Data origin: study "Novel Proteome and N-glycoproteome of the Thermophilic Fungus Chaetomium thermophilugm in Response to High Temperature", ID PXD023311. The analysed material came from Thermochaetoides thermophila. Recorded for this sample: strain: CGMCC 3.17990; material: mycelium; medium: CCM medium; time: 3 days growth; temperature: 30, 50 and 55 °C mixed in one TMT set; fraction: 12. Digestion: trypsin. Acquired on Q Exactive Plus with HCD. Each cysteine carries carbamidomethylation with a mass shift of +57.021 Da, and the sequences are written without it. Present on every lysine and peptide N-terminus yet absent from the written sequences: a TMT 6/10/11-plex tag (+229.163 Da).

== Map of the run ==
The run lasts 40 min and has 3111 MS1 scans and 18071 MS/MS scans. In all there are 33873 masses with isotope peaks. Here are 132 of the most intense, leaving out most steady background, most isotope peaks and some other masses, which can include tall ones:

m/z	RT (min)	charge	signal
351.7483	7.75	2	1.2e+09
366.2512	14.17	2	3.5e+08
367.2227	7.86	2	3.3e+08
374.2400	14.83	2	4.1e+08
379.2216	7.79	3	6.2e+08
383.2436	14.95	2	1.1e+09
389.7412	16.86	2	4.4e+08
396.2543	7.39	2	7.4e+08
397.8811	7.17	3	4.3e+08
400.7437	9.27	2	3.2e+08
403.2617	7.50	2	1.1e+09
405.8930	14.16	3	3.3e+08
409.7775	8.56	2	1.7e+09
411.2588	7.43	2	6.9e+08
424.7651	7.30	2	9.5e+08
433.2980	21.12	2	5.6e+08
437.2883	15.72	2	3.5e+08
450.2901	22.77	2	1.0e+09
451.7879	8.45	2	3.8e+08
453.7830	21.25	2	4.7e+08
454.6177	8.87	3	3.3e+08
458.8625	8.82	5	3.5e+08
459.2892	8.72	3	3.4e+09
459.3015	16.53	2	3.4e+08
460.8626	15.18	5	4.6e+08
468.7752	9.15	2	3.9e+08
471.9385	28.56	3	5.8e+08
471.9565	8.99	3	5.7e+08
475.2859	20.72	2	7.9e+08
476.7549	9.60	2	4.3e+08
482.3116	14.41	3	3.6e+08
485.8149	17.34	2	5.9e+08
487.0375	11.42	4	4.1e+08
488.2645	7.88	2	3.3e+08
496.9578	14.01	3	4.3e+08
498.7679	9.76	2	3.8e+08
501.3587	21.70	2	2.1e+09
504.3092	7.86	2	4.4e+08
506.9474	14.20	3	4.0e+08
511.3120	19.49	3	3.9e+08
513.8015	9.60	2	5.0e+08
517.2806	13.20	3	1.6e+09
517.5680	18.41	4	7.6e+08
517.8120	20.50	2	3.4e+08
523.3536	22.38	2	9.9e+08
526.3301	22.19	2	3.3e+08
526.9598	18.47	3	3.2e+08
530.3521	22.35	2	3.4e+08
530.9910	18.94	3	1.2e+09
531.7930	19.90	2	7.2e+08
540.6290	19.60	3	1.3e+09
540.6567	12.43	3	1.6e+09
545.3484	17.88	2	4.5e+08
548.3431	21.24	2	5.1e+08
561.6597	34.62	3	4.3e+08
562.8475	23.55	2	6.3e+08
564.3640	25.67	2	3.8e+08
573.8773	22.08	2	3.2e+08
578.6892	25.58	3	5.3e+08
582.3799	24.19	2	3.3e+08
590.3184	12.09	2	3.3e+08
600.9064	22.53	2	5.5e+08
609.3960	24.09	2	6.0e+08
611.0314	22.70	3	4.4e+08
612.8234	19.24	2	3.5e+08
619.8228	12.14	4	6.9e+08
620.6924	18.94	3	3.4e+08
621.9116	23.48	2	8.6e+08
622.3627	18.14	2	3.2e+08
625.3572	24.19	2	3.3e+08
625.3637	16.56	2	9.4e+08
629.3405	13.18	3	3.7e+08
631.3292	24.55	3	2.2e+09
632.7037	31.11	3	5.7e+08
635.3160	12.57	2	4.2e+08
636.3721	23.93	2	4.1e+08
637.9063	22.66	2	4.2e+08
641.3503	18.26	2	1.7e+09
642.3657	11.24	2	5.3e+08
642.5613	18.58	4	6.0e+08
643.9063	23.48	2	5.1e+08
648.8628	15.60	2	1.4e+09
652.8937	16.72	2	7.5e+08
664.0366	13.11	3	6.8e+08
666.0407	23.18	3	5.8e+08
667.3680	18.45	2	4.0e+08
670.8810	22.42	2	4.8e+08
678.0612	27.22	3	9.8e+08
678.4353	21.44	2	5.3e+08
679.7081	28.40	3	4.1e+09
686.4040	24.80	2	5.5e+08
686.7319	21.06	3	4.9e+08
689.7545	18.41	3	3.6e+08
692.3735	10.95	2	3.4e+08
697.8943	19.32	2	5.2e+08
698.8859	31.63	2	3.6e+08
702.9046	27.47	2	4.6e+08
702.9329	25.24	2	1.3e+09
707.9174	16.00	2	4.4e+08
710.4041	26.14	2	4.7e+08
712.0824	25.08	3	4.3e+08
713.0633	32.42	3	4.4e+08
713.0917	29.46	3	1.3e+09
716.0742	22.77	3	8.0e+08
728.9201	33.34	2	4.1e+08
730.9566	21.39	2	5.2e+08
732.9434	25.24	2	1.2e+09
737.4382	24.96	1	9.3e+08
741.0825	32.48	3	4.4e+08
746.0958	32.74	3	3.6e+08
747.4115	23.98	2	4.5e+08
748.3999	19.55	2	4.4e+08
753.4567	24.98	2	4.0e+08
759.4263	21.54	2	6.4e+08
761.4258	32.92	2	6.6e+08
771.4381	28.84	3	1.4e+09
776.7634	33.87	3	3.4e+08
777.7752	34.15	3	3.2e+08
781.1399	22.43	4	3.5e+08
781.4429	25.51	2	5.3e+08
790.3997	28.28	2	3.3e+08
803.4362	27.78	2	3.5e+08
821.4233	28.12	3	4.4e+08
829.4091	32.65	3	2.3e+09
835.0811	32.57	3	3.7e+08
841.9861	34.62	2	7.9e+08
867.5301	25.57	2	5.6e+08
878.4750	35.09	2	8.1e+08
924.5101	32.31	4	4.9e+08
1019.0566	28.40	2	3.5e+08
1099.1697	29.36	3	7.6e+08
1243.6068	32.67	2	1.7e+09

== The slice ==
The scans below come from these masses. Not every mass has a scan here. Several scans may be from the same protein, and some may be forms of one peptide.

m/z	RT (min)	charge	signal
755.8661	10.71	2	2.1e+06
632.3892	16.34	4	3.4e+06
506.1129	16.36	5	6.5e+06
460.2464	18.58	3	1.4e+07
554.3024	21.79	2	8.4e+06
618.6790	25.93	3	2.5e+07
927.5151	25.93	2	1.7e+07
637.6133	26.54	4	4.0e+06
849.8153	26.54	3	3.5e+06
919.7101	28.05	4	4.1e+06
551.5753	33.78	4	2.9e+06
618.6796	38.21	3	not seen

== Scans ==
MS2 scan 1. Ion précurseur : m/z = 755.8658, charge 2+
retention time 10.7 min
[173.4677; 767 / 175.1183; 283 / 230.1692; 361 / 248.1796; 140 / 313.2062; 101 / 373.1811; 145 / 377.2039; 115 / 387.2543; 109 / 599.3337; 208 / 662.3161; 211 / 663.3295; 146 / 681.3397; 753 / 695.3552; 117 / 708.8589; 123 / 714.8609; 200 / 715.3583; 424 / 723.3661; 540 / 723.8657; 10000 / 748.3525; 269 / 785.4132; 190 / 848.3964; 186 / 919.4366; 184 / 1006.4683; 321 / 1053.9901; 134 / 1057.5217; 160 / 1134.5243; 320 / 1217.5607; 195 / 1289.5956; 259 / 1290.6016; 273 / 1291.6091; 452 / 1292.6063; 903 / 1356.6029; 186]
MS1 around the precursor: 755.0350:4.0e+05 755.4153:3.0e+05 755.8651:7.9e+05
Best hit: M(ox)QSAWGSQSQR
Match confidence: 90%
Not ruled out: none found
Source protein: guanosine-diphosphatase (CTHT_0066010, G0SGE3, Chaetomium thermophilum)
Peaks accounted for:
723.87 → parent-CH4SO^2
230.17 → intact tag
1006.47 → y9
1134.52 → y10
175.12 → y1
662.32 → y6
599.33 → b4-CH4SO
785.41 → b5-CH4SO
848.40 → y7
919.44 → y8
1057.52 → b8-CH4SO
663.33 → b4
373.18 → y3-NH3
377.20 → b1

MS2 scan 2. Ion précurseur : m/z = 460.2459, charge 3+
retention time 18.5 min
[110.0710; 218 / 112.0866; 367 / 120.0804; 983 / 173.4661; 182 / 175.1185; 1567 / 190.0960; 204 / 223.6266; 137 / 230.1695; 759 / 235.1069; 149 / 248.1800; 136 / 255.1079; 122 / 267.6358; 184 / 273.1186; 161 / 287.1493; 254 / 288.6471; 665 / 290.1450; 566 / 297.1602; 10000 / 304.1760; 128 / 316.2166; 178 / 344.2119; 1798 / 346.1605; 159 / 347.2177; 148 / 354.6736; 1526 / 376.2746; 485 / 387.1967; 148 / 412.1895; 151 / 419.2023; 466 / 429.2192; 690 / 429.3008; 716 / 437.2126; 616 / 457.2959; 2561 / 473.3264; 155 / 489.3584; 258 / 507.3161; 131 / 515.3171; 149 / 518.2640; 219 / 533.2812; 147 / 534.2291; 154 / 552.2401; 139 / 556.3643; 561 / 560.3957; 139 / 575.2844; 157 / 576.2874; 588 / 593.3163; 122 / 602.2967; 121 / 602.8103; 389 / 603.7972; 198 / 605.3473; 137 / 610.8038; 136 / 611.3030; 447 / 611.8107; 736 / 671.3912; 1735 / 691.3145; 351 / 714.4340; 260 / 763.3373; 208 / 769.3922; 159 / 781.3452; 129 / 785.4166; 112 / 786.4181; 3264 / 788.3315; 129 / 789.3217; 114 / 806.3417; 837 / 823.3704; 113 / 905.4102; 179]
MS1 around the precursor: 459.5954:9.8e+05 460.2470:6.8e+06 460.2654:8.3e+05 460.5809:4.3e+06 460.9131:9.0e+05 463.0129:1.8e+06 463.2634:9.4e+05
Best hit: NLVDDFRDR
Match confidence: 99%
Not ruled out: none found
Source protein: Dolichyl-diphosphooligosaccharide--protein glycosyltransferase subunit 1 (CTHT_0057180, G0SCG8, Chaetomium thermophilum)
Peaks accounted for:
297.16 → y4^2
786.42 → b5
457.30 → b2
344.21 → b1
671.39 → b4
175.12 → y1
354.67 → y5^2
120.08 → F immonium
806.34 → y6-NH3
230.17 → intact tag
429.30 → a2
429.22 → y3-NH3
288.65 → y4-NH3^2
576.29 → y4-NH3
290.15 → y2
556.36 → b3
419.20 → DFR internal
602.81 → b8^2
112.09 → R-NH3 immonium
691.31 → y5-NH3
518.26 → y8^2
905.41 → y7-NH3
316.22 → a1
273.12 → y2-NH3
769.39 → b5-NH3
346.16 → y5-NH3^2
534.23 → DDFR internal
412.19 → y6^2
223.63 → y3^2
304.18 → FR internal
593.32 → y4
823.37 → y6

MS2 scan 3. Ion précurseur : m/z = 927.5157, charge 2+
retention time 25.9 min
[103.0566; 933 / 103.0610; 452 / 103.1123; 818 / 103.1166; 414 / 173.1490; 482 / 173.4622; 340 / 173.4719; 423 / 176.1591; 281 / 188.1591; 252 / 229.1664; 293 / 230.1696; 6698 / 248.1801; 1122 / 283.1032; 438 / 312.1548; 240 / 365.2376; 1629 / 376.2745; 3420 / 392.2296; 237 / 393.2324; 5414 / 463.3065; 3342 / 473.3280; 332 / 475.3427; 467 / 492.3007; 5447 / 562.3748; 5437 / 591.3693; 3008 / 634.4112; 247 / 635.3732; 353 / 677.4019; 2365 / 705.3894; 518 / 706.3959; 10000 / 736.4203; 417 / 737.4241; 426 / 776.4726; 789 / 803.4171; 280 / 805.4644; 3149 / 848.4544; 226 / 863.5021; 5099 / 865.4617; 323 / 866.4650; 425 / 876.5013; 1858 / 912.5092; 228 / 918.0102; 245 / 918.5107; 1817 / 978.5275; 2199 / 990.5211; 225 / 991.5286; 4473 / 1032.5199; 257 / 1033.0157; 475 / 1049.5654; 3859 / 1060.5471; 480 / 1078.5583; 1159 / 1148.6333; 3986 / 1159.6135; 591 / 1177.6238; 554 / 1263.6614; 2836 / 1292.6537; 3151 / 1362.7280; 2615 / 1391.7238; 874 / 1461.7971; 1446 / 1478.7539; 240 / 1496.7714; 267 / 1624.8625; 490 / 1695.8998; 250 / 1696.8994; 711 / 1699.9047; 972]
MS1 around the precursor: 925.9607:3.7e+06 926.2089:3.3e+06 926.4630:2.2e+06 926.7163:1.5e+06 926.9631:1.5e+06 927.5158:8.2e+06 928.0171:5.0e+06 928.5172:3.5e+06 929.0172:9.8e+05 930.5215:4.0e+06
Best hit: YVVDVADSVDVSK
Match confidence: 99%
Not ruled out: none found
Source protein: 26S proteasome regulatory subunit 8 homolog (CTHT_0007690, G0RYS1, Chaetomium thermophilum)
Peaks accounted for:
706.40 → b4
230.17 → intact tag
492.30 → b2
562.37 → y3
393.23 → b1
863.50 → y6
991.53 → b7
1148.63 → y9
1049.57 → y8
376.27 → y1
463.31 → y2
1292.65 → b10
805.46 → b5
591.37 → b3
1263.66 → y10
1362.73 → y11
677.40 → y4
978.53 → y7
876.50 → b6
918.51 → parent-H2O^2
365.24 → a1
1461.80 → y12
1078.56 → b8
1391.72 → b11
776.47 → y5
1159.61 → b9-H2O
1177.62 → b9
1060.55 → b8-H2O
1478.75 → b12

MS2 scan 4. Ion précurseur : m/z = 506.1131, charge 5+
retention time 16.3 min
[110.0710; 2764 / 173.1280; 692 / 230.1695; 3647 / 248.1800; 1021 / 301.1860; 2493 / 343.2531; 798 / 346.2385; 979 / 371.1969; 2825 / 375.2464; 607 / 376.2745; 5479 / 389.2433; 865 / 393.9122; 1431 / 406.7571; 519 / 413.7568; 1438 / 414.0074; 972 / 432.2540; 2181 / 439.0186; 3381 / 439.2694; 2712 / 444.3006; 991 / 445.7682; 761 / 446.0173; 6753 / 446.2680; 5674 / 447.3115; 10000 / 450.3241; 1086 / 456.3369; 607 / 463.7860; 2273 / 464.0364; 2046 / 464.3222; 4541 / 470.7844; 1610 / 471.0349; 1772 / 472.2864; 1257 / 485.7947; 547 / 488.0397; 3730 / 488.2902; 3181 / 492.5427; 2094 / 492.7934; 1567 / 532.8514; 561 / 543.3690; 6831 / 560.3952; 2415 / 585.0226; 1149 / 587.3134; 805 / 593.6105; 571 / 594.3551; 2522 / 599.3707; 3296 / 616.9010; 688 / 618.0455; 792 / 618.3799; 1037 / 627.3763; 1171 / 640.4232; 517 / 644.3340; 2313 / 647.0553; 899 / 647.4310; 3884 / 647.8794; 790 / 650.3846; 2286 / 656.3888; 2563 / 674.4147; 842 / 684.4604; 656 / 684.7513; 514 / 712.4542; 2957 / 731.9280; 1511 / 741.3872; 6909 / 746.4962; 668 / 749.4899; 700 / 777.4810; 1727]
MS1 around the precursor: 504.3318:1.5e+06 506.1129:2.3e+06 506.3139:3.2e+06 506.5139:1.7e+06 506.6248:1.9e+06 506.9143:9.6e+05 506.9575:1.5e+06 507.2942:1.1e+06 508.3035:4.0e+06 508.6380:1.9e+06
Best hit: ILNKHDDKEVSLAK
Match confidence: 99%
Not ruled out: none found
Source protein: 26S proteasome regulatory subunit 8 homolog (CTHT_0007690, G0RYS1, Chaetomium thermophilum)
Peaks accounted for:
447.31 → y2
543.37 → y3-NH3
376.27 → y1
464.32 → b4^2
647.43 → y4
230.17 → intact tag
488.29 → y9^3
110.07 → H immonium
656.39 → b11^3
594.36 → b9^3
560.40 → y3
432.25 → b7^3
731.93 → y9^2
393.91 → b6^3
627.38 → b10^3
674.41 → y8^2
343.25 → b1
647.88 → b7^2
616.90 → y7^2
746.50 → y5
456.34 → b2
532.85 → b5^2

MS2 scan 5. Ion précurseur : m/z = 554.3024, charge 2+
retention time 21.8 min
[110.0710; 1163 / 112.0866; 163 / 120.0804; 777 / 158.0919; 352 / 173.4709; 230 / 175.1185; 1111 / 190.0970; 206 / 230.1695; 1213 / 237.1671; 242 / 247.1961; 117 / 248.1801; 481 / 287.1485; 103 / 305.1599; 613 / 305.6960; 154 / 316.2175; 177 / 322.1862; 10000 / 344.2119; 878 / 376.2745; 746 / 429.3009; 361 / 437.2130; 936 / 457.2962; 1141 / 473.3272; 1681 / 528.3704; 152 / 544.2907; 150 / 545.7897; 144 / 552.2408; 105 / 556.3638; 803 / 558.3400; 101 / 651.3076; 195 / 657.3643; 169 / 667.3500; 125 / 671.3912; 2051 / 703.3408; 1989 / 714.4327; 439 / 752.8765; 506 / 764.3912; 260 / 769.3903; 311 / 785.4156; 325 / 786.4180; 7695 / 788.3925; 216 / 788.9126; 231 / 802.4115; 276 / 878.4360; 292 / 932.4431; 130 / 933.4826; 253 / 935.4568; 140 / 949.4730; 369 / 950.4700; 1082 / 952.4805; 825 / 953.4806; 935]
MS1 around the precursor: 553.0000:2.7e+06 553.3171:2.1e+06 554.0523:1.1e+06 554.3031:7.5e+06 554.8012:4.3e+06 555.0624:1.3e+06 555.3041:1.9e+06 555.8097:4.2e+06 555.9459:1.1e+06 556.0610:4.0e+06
Compared with scan 2, the neutral mass is about 271.13 Da lighter. Shared peaks include that scan's b1, b2, b3, b4, b5 and y1. Shifted by that mass: scan 2's y4 to 322.19 (y2 here), y6 to 552.24 (y4 here).
Best hit: NLVDDFR
Match confidence: 99%
Not ruled out: none found
Source protein: Dolichyl-diphosphooligosaccharide--protein glycosyltransferase subunit 1 (CTHT_0057180, G0SCG8, Chaetomium thermophilum)
Peaks accounted for:
322.19 → y2
786.42 → b5
671.39 → b4
230.17 → intact tag
457.30 → b2
175.12 → y1
437.21 → y3
344.21 → b1
556.36 → b3
120.08 → F immonium
305.16 → y2-NH3
429.30 → a2
158.09 → y1-NH3
769.39 → b5-NH3
764.39 → y6
933.48 → b6
651.31 → y5
316.22 → a1
112.09 → R-NH3 immonium
528.37 → a3
545.79 → parent-NH3^2
552.24 → y4

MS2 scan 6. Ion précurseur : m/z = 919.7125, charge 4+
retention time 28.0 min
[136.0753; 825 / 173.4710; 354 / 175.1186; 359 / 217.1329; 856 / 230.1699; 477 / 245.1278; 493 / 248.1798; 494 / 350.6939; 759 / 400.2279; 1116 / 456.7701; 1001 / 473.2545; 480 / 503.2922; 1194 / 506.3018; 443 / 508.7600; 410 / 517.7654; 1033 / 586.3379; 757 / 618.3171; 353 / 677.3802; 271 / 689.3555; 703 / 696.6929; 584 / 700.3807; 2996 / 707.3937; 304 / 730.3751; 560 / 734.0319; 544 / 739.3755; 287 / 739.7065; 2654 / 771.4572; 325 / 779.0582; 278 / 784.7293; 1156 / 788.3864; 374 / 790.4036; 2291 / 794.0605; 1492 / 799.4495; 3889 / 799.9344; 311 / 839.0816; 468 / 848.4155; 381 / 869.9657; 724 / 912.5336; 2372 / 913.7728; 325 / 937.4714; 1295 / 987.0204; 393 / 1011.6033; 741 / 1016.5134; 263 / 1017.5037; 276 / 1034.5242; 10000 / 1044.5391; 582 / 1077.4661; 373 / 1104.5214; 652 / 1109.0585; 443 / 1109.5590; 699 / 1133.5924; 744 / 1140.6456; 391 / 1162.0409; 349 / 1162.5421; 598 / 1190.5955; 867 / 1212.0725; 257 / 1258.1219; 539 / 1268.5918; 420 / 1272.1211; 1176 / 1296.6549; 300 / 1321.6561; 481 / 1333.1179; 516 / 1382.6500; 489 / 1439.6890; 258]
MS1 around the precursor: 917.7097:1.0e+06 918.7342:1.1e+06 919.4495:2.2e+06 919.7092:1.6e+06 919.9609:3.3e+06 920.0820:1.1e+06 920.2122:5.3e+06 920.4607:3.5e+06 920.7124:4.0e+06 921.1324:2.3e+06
Best hit: ENINVLVENVDNRPHDEYYVPFTADQLSR
Match confidence: 99%
Not ruled out: none found
Source protein: Dolichyl-diphosphooligosaccharide--protein glycosyltransferase subunit 1 (CTHT_0057180, G0SCG8, Chaetomium thermophilum)
Peaks accounted for:
1034.52 → y9
799.45 → b5
700.38 → b4
739.71 → b17^3
912.53 → b6
790.40 → y7
794.06 → b18^3
937.47 → y8
503.29 → y4
1272.12 → b19^2
517.77 → y9^2
1190.60 → b18^2
217.13 → PF-CO internal
136.08 → Y immonium
586.34 → b3
1133.59 → y10
1011.60 → b7
869.97 → b13^2
689.36 → y6
1109.56 → b17^2 isotope
1104.52 → y18^2
1162.54 → y19^2 isotope
696.69 → b16^3
1044.54 → b16^2
1333.12 → y22^2
245.13 → PF internal
1382.65 → y23^2
1321.66 → b20^2
473.25 → b2
230.17 → intact tag
1109.06 → b17^2
1268.59 → y21^2
508.76 → y9-H2O^2
987.02 → b15^2
1140.65 → b8
848.42 → b19^3
175.12 → y1
618.32 → y5
1162.04 → y19^2
771.46 → a5
1296.65 → y11
1017.50 → y9-NH3
1016.51 → y9-H2O

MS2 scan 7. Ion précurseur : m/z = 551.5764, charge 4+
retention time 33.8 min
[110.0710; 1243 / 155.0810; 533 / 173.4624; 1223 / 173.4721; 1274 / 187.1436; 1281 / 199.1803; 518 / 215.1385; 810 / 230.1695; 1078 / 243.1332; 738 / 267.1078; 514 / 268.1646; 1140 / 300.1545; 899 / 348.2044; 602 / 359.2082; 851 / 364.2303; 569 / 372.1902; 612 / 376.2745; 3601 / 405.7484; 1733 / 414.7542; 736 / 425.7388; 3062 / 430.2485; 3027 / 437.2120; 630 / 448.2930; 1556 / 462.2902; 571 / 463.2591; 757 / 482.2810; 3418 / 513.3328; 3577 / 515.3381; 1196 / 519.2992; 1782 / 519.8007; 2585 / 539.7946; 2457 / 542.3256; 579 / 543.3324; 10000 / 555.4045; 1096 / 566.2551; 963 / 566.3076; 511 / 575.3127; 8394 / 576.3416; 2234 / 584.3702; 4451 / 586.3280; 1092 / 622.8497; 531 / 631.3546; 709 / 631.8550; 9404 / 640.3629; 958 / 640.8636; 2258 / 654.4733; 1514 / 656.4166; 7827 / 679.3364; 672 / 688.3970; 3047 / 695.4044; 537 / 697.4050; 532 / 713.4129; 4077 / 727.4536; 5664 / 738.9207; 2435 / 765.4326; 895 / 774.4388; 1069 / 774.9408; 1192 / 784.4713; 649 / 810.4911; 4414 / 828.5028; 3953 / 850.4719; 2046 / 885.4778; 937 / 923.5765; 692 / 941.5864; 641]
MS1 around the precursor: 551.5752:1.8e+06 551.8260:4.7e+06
Best hit: EAILATLLADLHEAHK
Match confidence: 99%
Not ruled out: none found
Source protein: guanosine-diphosphatase (CTHT_0066010, G0SGE3, Chaetomium thermophilum)
Peaks accounted for:
543.33 → b3
631.86 → y9^2
575.31 → y8^2
656.42 → b4
727.45 → b5
584.37 → y3
810.49 → b6-H2O
713.41 → y4
828.50 → b6
376.27 → y1
513.33 → y2
482.28 → y6^2
425.74 → y5^2
688.40 → y10^2
430.25 → b2
539.79 → y7^2
738.92 → y11^2
850.47 → y5
187.14 → TL-CO internal
110.07 → H immonium
515.34 → a3
774.94 → y12^2 isotope
230.17 → intact tag
774.44 → y12^2
300.15 → LAD internal
765.43 → y12-H2O^2
359.21 → b1
215.14 → TL internal
923.58 → b7-H2O
941.59 → b7
437.21 → ADLH internal
348.20 → y4-H2O^2
695.40 → y4-H2O
622.85 → y9-H2O^2
267.11 → HE internal
566.31 → y8-H2O^2

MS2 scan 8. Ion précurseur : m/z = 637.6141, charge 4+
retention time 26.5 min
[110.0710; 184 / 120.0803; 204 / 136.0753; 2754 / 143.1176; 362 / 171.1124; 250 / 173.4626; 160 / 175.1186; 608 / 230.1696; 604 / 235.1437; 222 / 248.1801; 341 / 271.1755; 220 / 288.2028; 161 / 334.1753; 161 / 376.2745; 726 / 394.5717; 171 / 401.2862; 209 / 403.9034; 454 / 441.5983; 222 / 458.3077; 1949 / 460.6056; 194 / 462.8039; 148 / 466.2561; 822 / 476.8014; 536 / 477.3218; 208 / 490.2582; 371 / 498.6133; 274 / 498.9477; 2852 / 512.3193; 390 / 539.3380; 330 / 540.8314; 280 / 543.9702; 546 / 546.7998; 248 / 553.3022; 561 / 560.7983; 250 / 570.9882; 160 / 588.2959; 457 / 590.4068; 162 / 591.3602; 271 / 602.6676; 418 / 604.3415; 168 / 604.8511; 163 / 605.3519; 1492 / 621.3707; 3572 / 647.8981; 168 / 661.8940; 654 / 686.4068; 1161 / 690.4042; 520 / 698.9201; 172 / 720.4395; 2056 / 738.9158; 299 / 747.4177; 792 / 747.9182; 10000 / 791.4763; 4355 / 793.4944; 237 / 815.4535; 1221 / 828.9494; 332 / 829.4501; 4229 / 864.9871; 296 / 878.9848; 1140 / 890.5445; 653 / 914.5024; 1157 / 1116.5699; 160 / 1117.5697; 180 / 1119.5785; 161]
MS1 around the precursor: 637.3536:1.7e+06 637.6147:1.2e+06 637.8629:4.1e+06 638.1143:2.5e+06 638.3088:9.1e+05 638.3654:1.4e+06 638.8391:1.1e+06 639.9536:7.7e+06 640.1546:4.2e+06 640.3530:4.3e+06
Best hit: VKEHAGELGDYVAVYGILR
Match confidence: 99%
Not ruled out: none found
Source protein: 6-phosphogluconate dehydrogenase NADP-binding domain-containing protein (CTHT_0032980, G0S5H5, Chaetomium thermophilum)
Peaks accounted for:
747.92 → b10^2
791.48 → y7
829.45 → b11^2
621.37 → y5
498.95 → b10^3
136.08 → Y immonium
720.44 → y6
458.31 → y4
605.35 → b7^2
914.50 → b13^2
878.98 → b12^2
661.89 → b8^2
890.54 → y8
175.12 → y1
230.17 → intact tag
553.30 → b11^3
476.80 → b4^2
690.40 → b9^2
403.90 → b7^3
512.32 → b5^2
143.12 → LG-CO internal
738.92 → b10-H2O^2
540.83 → b6^2
171.11 → LG internal
441.60 → b8^3
271.18 → y2-NH3
401.29 → y3
460.61 → b9^3
110.07 → H immonium
604.34 → y5-NH3
288.20 → y2
334.18 → YVA internal

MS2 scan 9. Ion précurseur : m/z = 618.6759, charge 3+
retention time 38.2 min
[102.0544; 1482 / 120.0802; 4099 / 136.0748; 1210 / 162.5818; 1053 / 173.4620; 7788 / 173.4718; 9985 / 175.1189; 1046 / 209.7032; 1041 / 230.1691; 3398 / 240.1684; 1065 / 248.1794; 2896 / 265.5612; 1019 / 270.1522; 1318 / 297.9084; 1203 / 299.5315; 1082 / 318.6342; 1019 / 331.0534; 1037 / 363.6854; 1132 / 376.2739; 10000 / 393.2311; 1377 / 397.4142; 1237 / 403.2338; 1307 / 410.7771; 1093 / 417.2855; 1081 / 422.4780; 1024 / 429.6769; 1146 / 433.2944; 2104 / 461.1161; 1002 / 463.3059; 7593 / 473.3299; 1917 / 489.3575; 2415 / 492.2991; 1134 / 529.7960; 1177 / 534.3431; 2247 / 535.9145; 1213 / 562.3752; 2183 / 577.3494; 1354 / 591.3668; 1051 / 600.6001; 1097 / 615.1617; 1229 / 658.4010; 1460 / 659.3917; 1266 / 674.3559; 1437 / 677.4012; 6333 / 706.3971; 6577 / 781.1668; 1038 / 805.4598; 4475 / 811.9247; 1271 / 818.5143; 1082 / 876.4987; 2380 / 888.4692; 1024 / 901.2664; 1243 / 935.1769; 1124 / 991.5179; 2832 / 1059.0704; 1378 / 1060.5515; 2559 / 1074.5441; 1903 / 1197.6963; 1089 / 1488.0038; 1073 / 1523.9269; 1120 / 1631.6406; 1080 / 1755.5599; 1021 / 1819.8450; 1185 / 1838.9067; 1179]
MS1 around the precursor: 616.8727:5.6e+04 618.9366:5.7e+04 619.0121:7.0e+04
Same neutral mass as scan 3, in a different charge state, but 12 min later. Shared peaks include scan 3's b4, b5, b6, b7, y1, y2, y3 and y4.
Best hit: YVVDVADSVDVSK
Match confidence: 99%
Not ruled out: none found
Source protein: 26S proteasome regulatory subunit 8 homolog (CTHT_0007690, G0RYS1, Chaetomium thermophilum)
Peaks accounted for:
376.27 → y1
463.31 → y2
706.40 → b4
677.40 → y4
805.46 → b5
230.17 → intact tag
991.52 → b7
1060.55 → b8-H2O
876.50 → b6
562.38 → y3
393.23 → b1
659.39 → y4-H2O
136.07 → Y immonium
492.30 → b2
591.37 → b3

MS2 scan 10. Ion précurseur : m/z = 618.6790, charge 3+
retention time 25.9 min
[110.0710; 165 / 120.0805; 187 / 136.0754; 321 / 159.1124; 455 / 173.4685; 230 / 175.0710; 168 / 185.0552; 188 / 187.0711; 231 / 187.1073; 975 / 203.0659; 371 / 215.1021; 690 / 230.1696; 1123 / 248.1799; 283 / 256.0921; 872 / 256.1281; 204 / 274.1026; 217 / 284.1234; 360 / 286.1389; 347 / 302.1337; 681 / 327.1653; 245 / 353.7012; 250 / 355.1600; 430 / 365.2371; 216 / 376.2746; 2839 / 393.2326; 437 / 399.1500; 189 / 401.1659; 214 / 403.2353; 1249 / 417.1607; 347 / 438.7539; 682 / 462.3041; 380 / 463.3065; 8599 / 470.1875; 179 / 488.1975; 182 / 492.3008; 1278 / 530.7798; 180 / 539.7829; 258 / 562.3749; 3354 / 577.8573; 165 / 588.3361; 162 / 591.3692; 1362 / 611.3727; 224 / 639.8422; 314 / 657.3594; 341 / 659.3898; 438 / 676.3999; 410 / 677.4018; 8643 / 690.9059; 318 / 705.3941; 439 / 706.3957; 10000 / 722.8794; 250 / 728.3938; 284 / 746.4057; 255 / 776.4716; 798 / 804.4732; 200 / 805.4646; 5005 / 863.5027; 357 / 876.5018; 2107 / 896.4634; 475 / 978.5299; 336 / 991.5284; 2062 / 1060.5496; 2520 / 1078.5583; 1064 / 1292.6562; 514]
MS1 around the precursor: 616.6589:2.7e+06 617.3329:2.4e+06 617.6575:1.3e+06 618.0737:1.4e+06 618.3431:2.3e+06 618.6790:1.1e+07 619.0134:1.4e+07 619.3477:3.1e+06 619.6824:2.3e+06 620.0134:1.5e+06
Same neutral mass as scan 3, in a different charge state and at about the same time. Shared peaks include scan 3's b10, y1, y2, y3, y4, y5, y6 and y7.
Best hit: YVVDVADSVDVSK
Match confidence: 99%
Not ruled out: none found
Source protein: 26S proteasome regulatory subunit 8 homolog (CTHT_0007690, G0RYS1, Chaetomium thermophilum)
Peaks accounted for:
706.40 → b4
677.40 → y4
463.31 → y2
805.46 → b5
562.37 → y3
376.27 → y1
1060.55 → b8-H2O
876.50 → b6
991.53 → b7
591.37 → b3
492.30 → b2
230.17 → intact tag
1078.56 → b8
187.11 → SV internal
256.09 → ADS-H2O internal
776.47 → y5
215.10 → VD internal
302.13 → DSV internal
1292.66 → b10
159.11 → SV-CO internal
659.39 → y4-H2O
393.23 → b1
203.07 → DS internal
284.12 → DSV-H2O internal
863.50 → y6
286.14 → DVA internal
417.16 → DSVD internal
978.53 → y7
136.08 → Y immonium
187.07 → AD internal
274.10 → ADS internal
365.24 → a1
401.17 → DVAD internal
185.06 → DS-H2O internal
175.07 → DS-CO internal

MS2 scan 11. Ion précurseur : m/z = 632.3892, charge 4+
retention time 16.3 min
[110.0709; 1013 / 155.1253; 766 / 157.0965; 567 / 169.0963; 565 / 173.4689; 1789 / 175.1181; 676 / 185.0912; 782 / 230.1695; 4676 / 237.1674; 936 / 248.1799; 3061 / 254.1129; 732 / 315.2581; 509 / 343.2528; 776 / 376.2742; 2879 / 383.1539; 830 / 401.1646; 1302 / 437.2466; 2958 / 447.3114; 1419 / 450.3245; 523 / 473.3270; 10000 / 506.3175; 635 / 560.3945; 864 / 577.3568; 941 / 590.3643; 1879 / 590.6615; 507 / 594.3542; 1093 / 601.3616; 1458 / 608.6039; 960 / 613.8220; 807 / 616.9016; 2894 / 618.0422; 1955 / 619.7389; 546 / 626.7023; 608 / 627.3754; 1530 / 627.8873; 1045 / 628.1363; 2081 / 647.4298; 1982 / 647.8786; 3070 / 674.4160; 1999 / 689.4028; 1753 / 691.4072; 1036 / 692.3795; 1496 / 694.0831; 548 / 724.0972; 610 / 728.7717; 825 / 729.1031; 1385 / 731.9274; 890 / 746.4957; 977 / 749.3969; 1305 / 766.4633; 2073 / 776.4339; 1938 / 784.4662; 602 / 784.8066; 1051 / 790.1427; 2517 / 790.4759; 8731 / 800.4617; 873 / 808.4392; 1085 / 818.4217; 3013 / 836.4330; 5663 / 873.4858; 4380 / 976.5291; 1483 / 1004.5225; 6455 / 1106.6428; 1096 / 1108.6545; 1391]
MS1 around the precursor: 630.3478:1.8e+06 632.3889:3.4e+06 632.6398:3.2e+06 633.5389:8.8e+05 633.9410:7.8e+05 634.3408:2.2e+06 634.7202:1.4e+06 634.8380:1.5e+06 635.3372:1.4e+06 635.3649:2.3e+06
The same neutral mass as scan 4, in a different charge state and at about the same time. Recurring here: scan 4's y1, y2, y3, y4, y5, y7^2, y8^2 and y9^2.
Best hit: ILNKHDDKEVSLAK
Match confidence: 99%
Not ruled out: none found
Source protein: 26S proteasome regulatory subunit 8 homolog (CTHT_0007690, G0RYS1, Chaetomium thermophilum)
Peaks accounted for:
230.17 → intact tag
647.88 → b7^2
616.90 → y7^2
376.27 → y1
628.14 → parent-NH3^4
674.42 → y8^2
647.43 → y4
590.36 → b6^2
627.38 → b10^3
447.31 → y2
729.10 → y13^3 isotope
594.35 → b9^3
627.89 → parent-H2O^4
110.07 → H immonium
746.50 → y5
731.93 → y9^2
800.46 → y10^2
560.39 → y3
728.77 → y13^3
343.25 → b1
694.08 → b12^3
315.26 → a1

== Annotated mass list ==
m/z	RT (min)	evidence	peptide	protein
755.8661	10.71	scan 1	M(ox)QSAWGSQSQR	guanosine-diphosphatase (G0SGE3)
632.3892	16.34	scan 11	ILNKHDDKEVSLAK	26S proteasome regulatory subunit 8 homolog (G0RYS1)
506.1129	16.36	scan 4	ILNKHDDKEVSLAK	26S proteasome regulatory subunit 8 homolog (G0RYS1)
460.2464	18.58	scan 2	NLVDDFRDR	Dolichyl-diphosphooligosaccharide--protein glycosyltransferase subunit 1 (G0SCG8)
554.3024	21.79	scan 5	NLVDDFR	Dolichyl-diphosphooligosaccharide--protein glycosyltransferase subunit 1 (G0SCG8)
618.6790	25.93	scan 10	YVVDVADSVDVSK	26S proteasome regulatory subunit 8 homolog (G0RYS1)
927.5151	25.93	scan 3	YVVDVADSVDVSK	26S proteasome regulatory subunit 8 homolog (G0RYS1)
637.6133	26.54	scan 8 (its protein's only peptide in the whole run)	VKEHAGELGDYVAVYGILR	6-phosphogluconate dehydrogenase NADP-binding domain-containing protein (G0S5H5) (rests on one peptide)
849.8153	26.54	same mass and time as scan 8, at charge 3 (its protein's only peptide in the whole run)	VKEHAGELGDYVAVYGILR	6-phosphogluconate dehydrogenase NADP-binding domain-containing protein (G0S5H5) (rests on one peptide)
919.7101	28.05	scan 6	ENINVLVENVDNRPHDEYYVPFTADQLSR	Dolichyl-diphosphooligosaccharide--protein glycosyltransferase subunit 1 (G0SCG8)
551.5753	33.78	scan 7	EAILATLLADLHEAHK	guanosine-diphosphatase (G0SGE3)
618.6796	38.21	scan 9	YVVDVADSVDVSK	26S proteasome regulatory subunit 8 homolog (G0RYS1)

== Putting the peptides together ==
- Scans 1 and 7: 2 peptides of guanosine-diphosphatase (CTHT_0066010, G0SGE3, Chaetomium thermophilum). These scans cover residues 41-51 and 335-350 of its 564 residues.
- Scans 2, 5 and 6: 3 peptides of Dolichyl-diphosphooligosaccharide--protein glycosyltransferase subunit 1 (CTHT_0057180, G0SCG8, Chaetomium thermophilum). These scans cover residues 50-78 and 429-437 of its 487 residues.
- Scans 3, 4, 9, 10 and 11: 2 peptides of 26S proteasome regulatory subunit 8 homolog (CTHT_0007690, G0RYS1, Chaetomium thermophilum). These scans cover residues 78-90 and 373-386 of its 389 residues.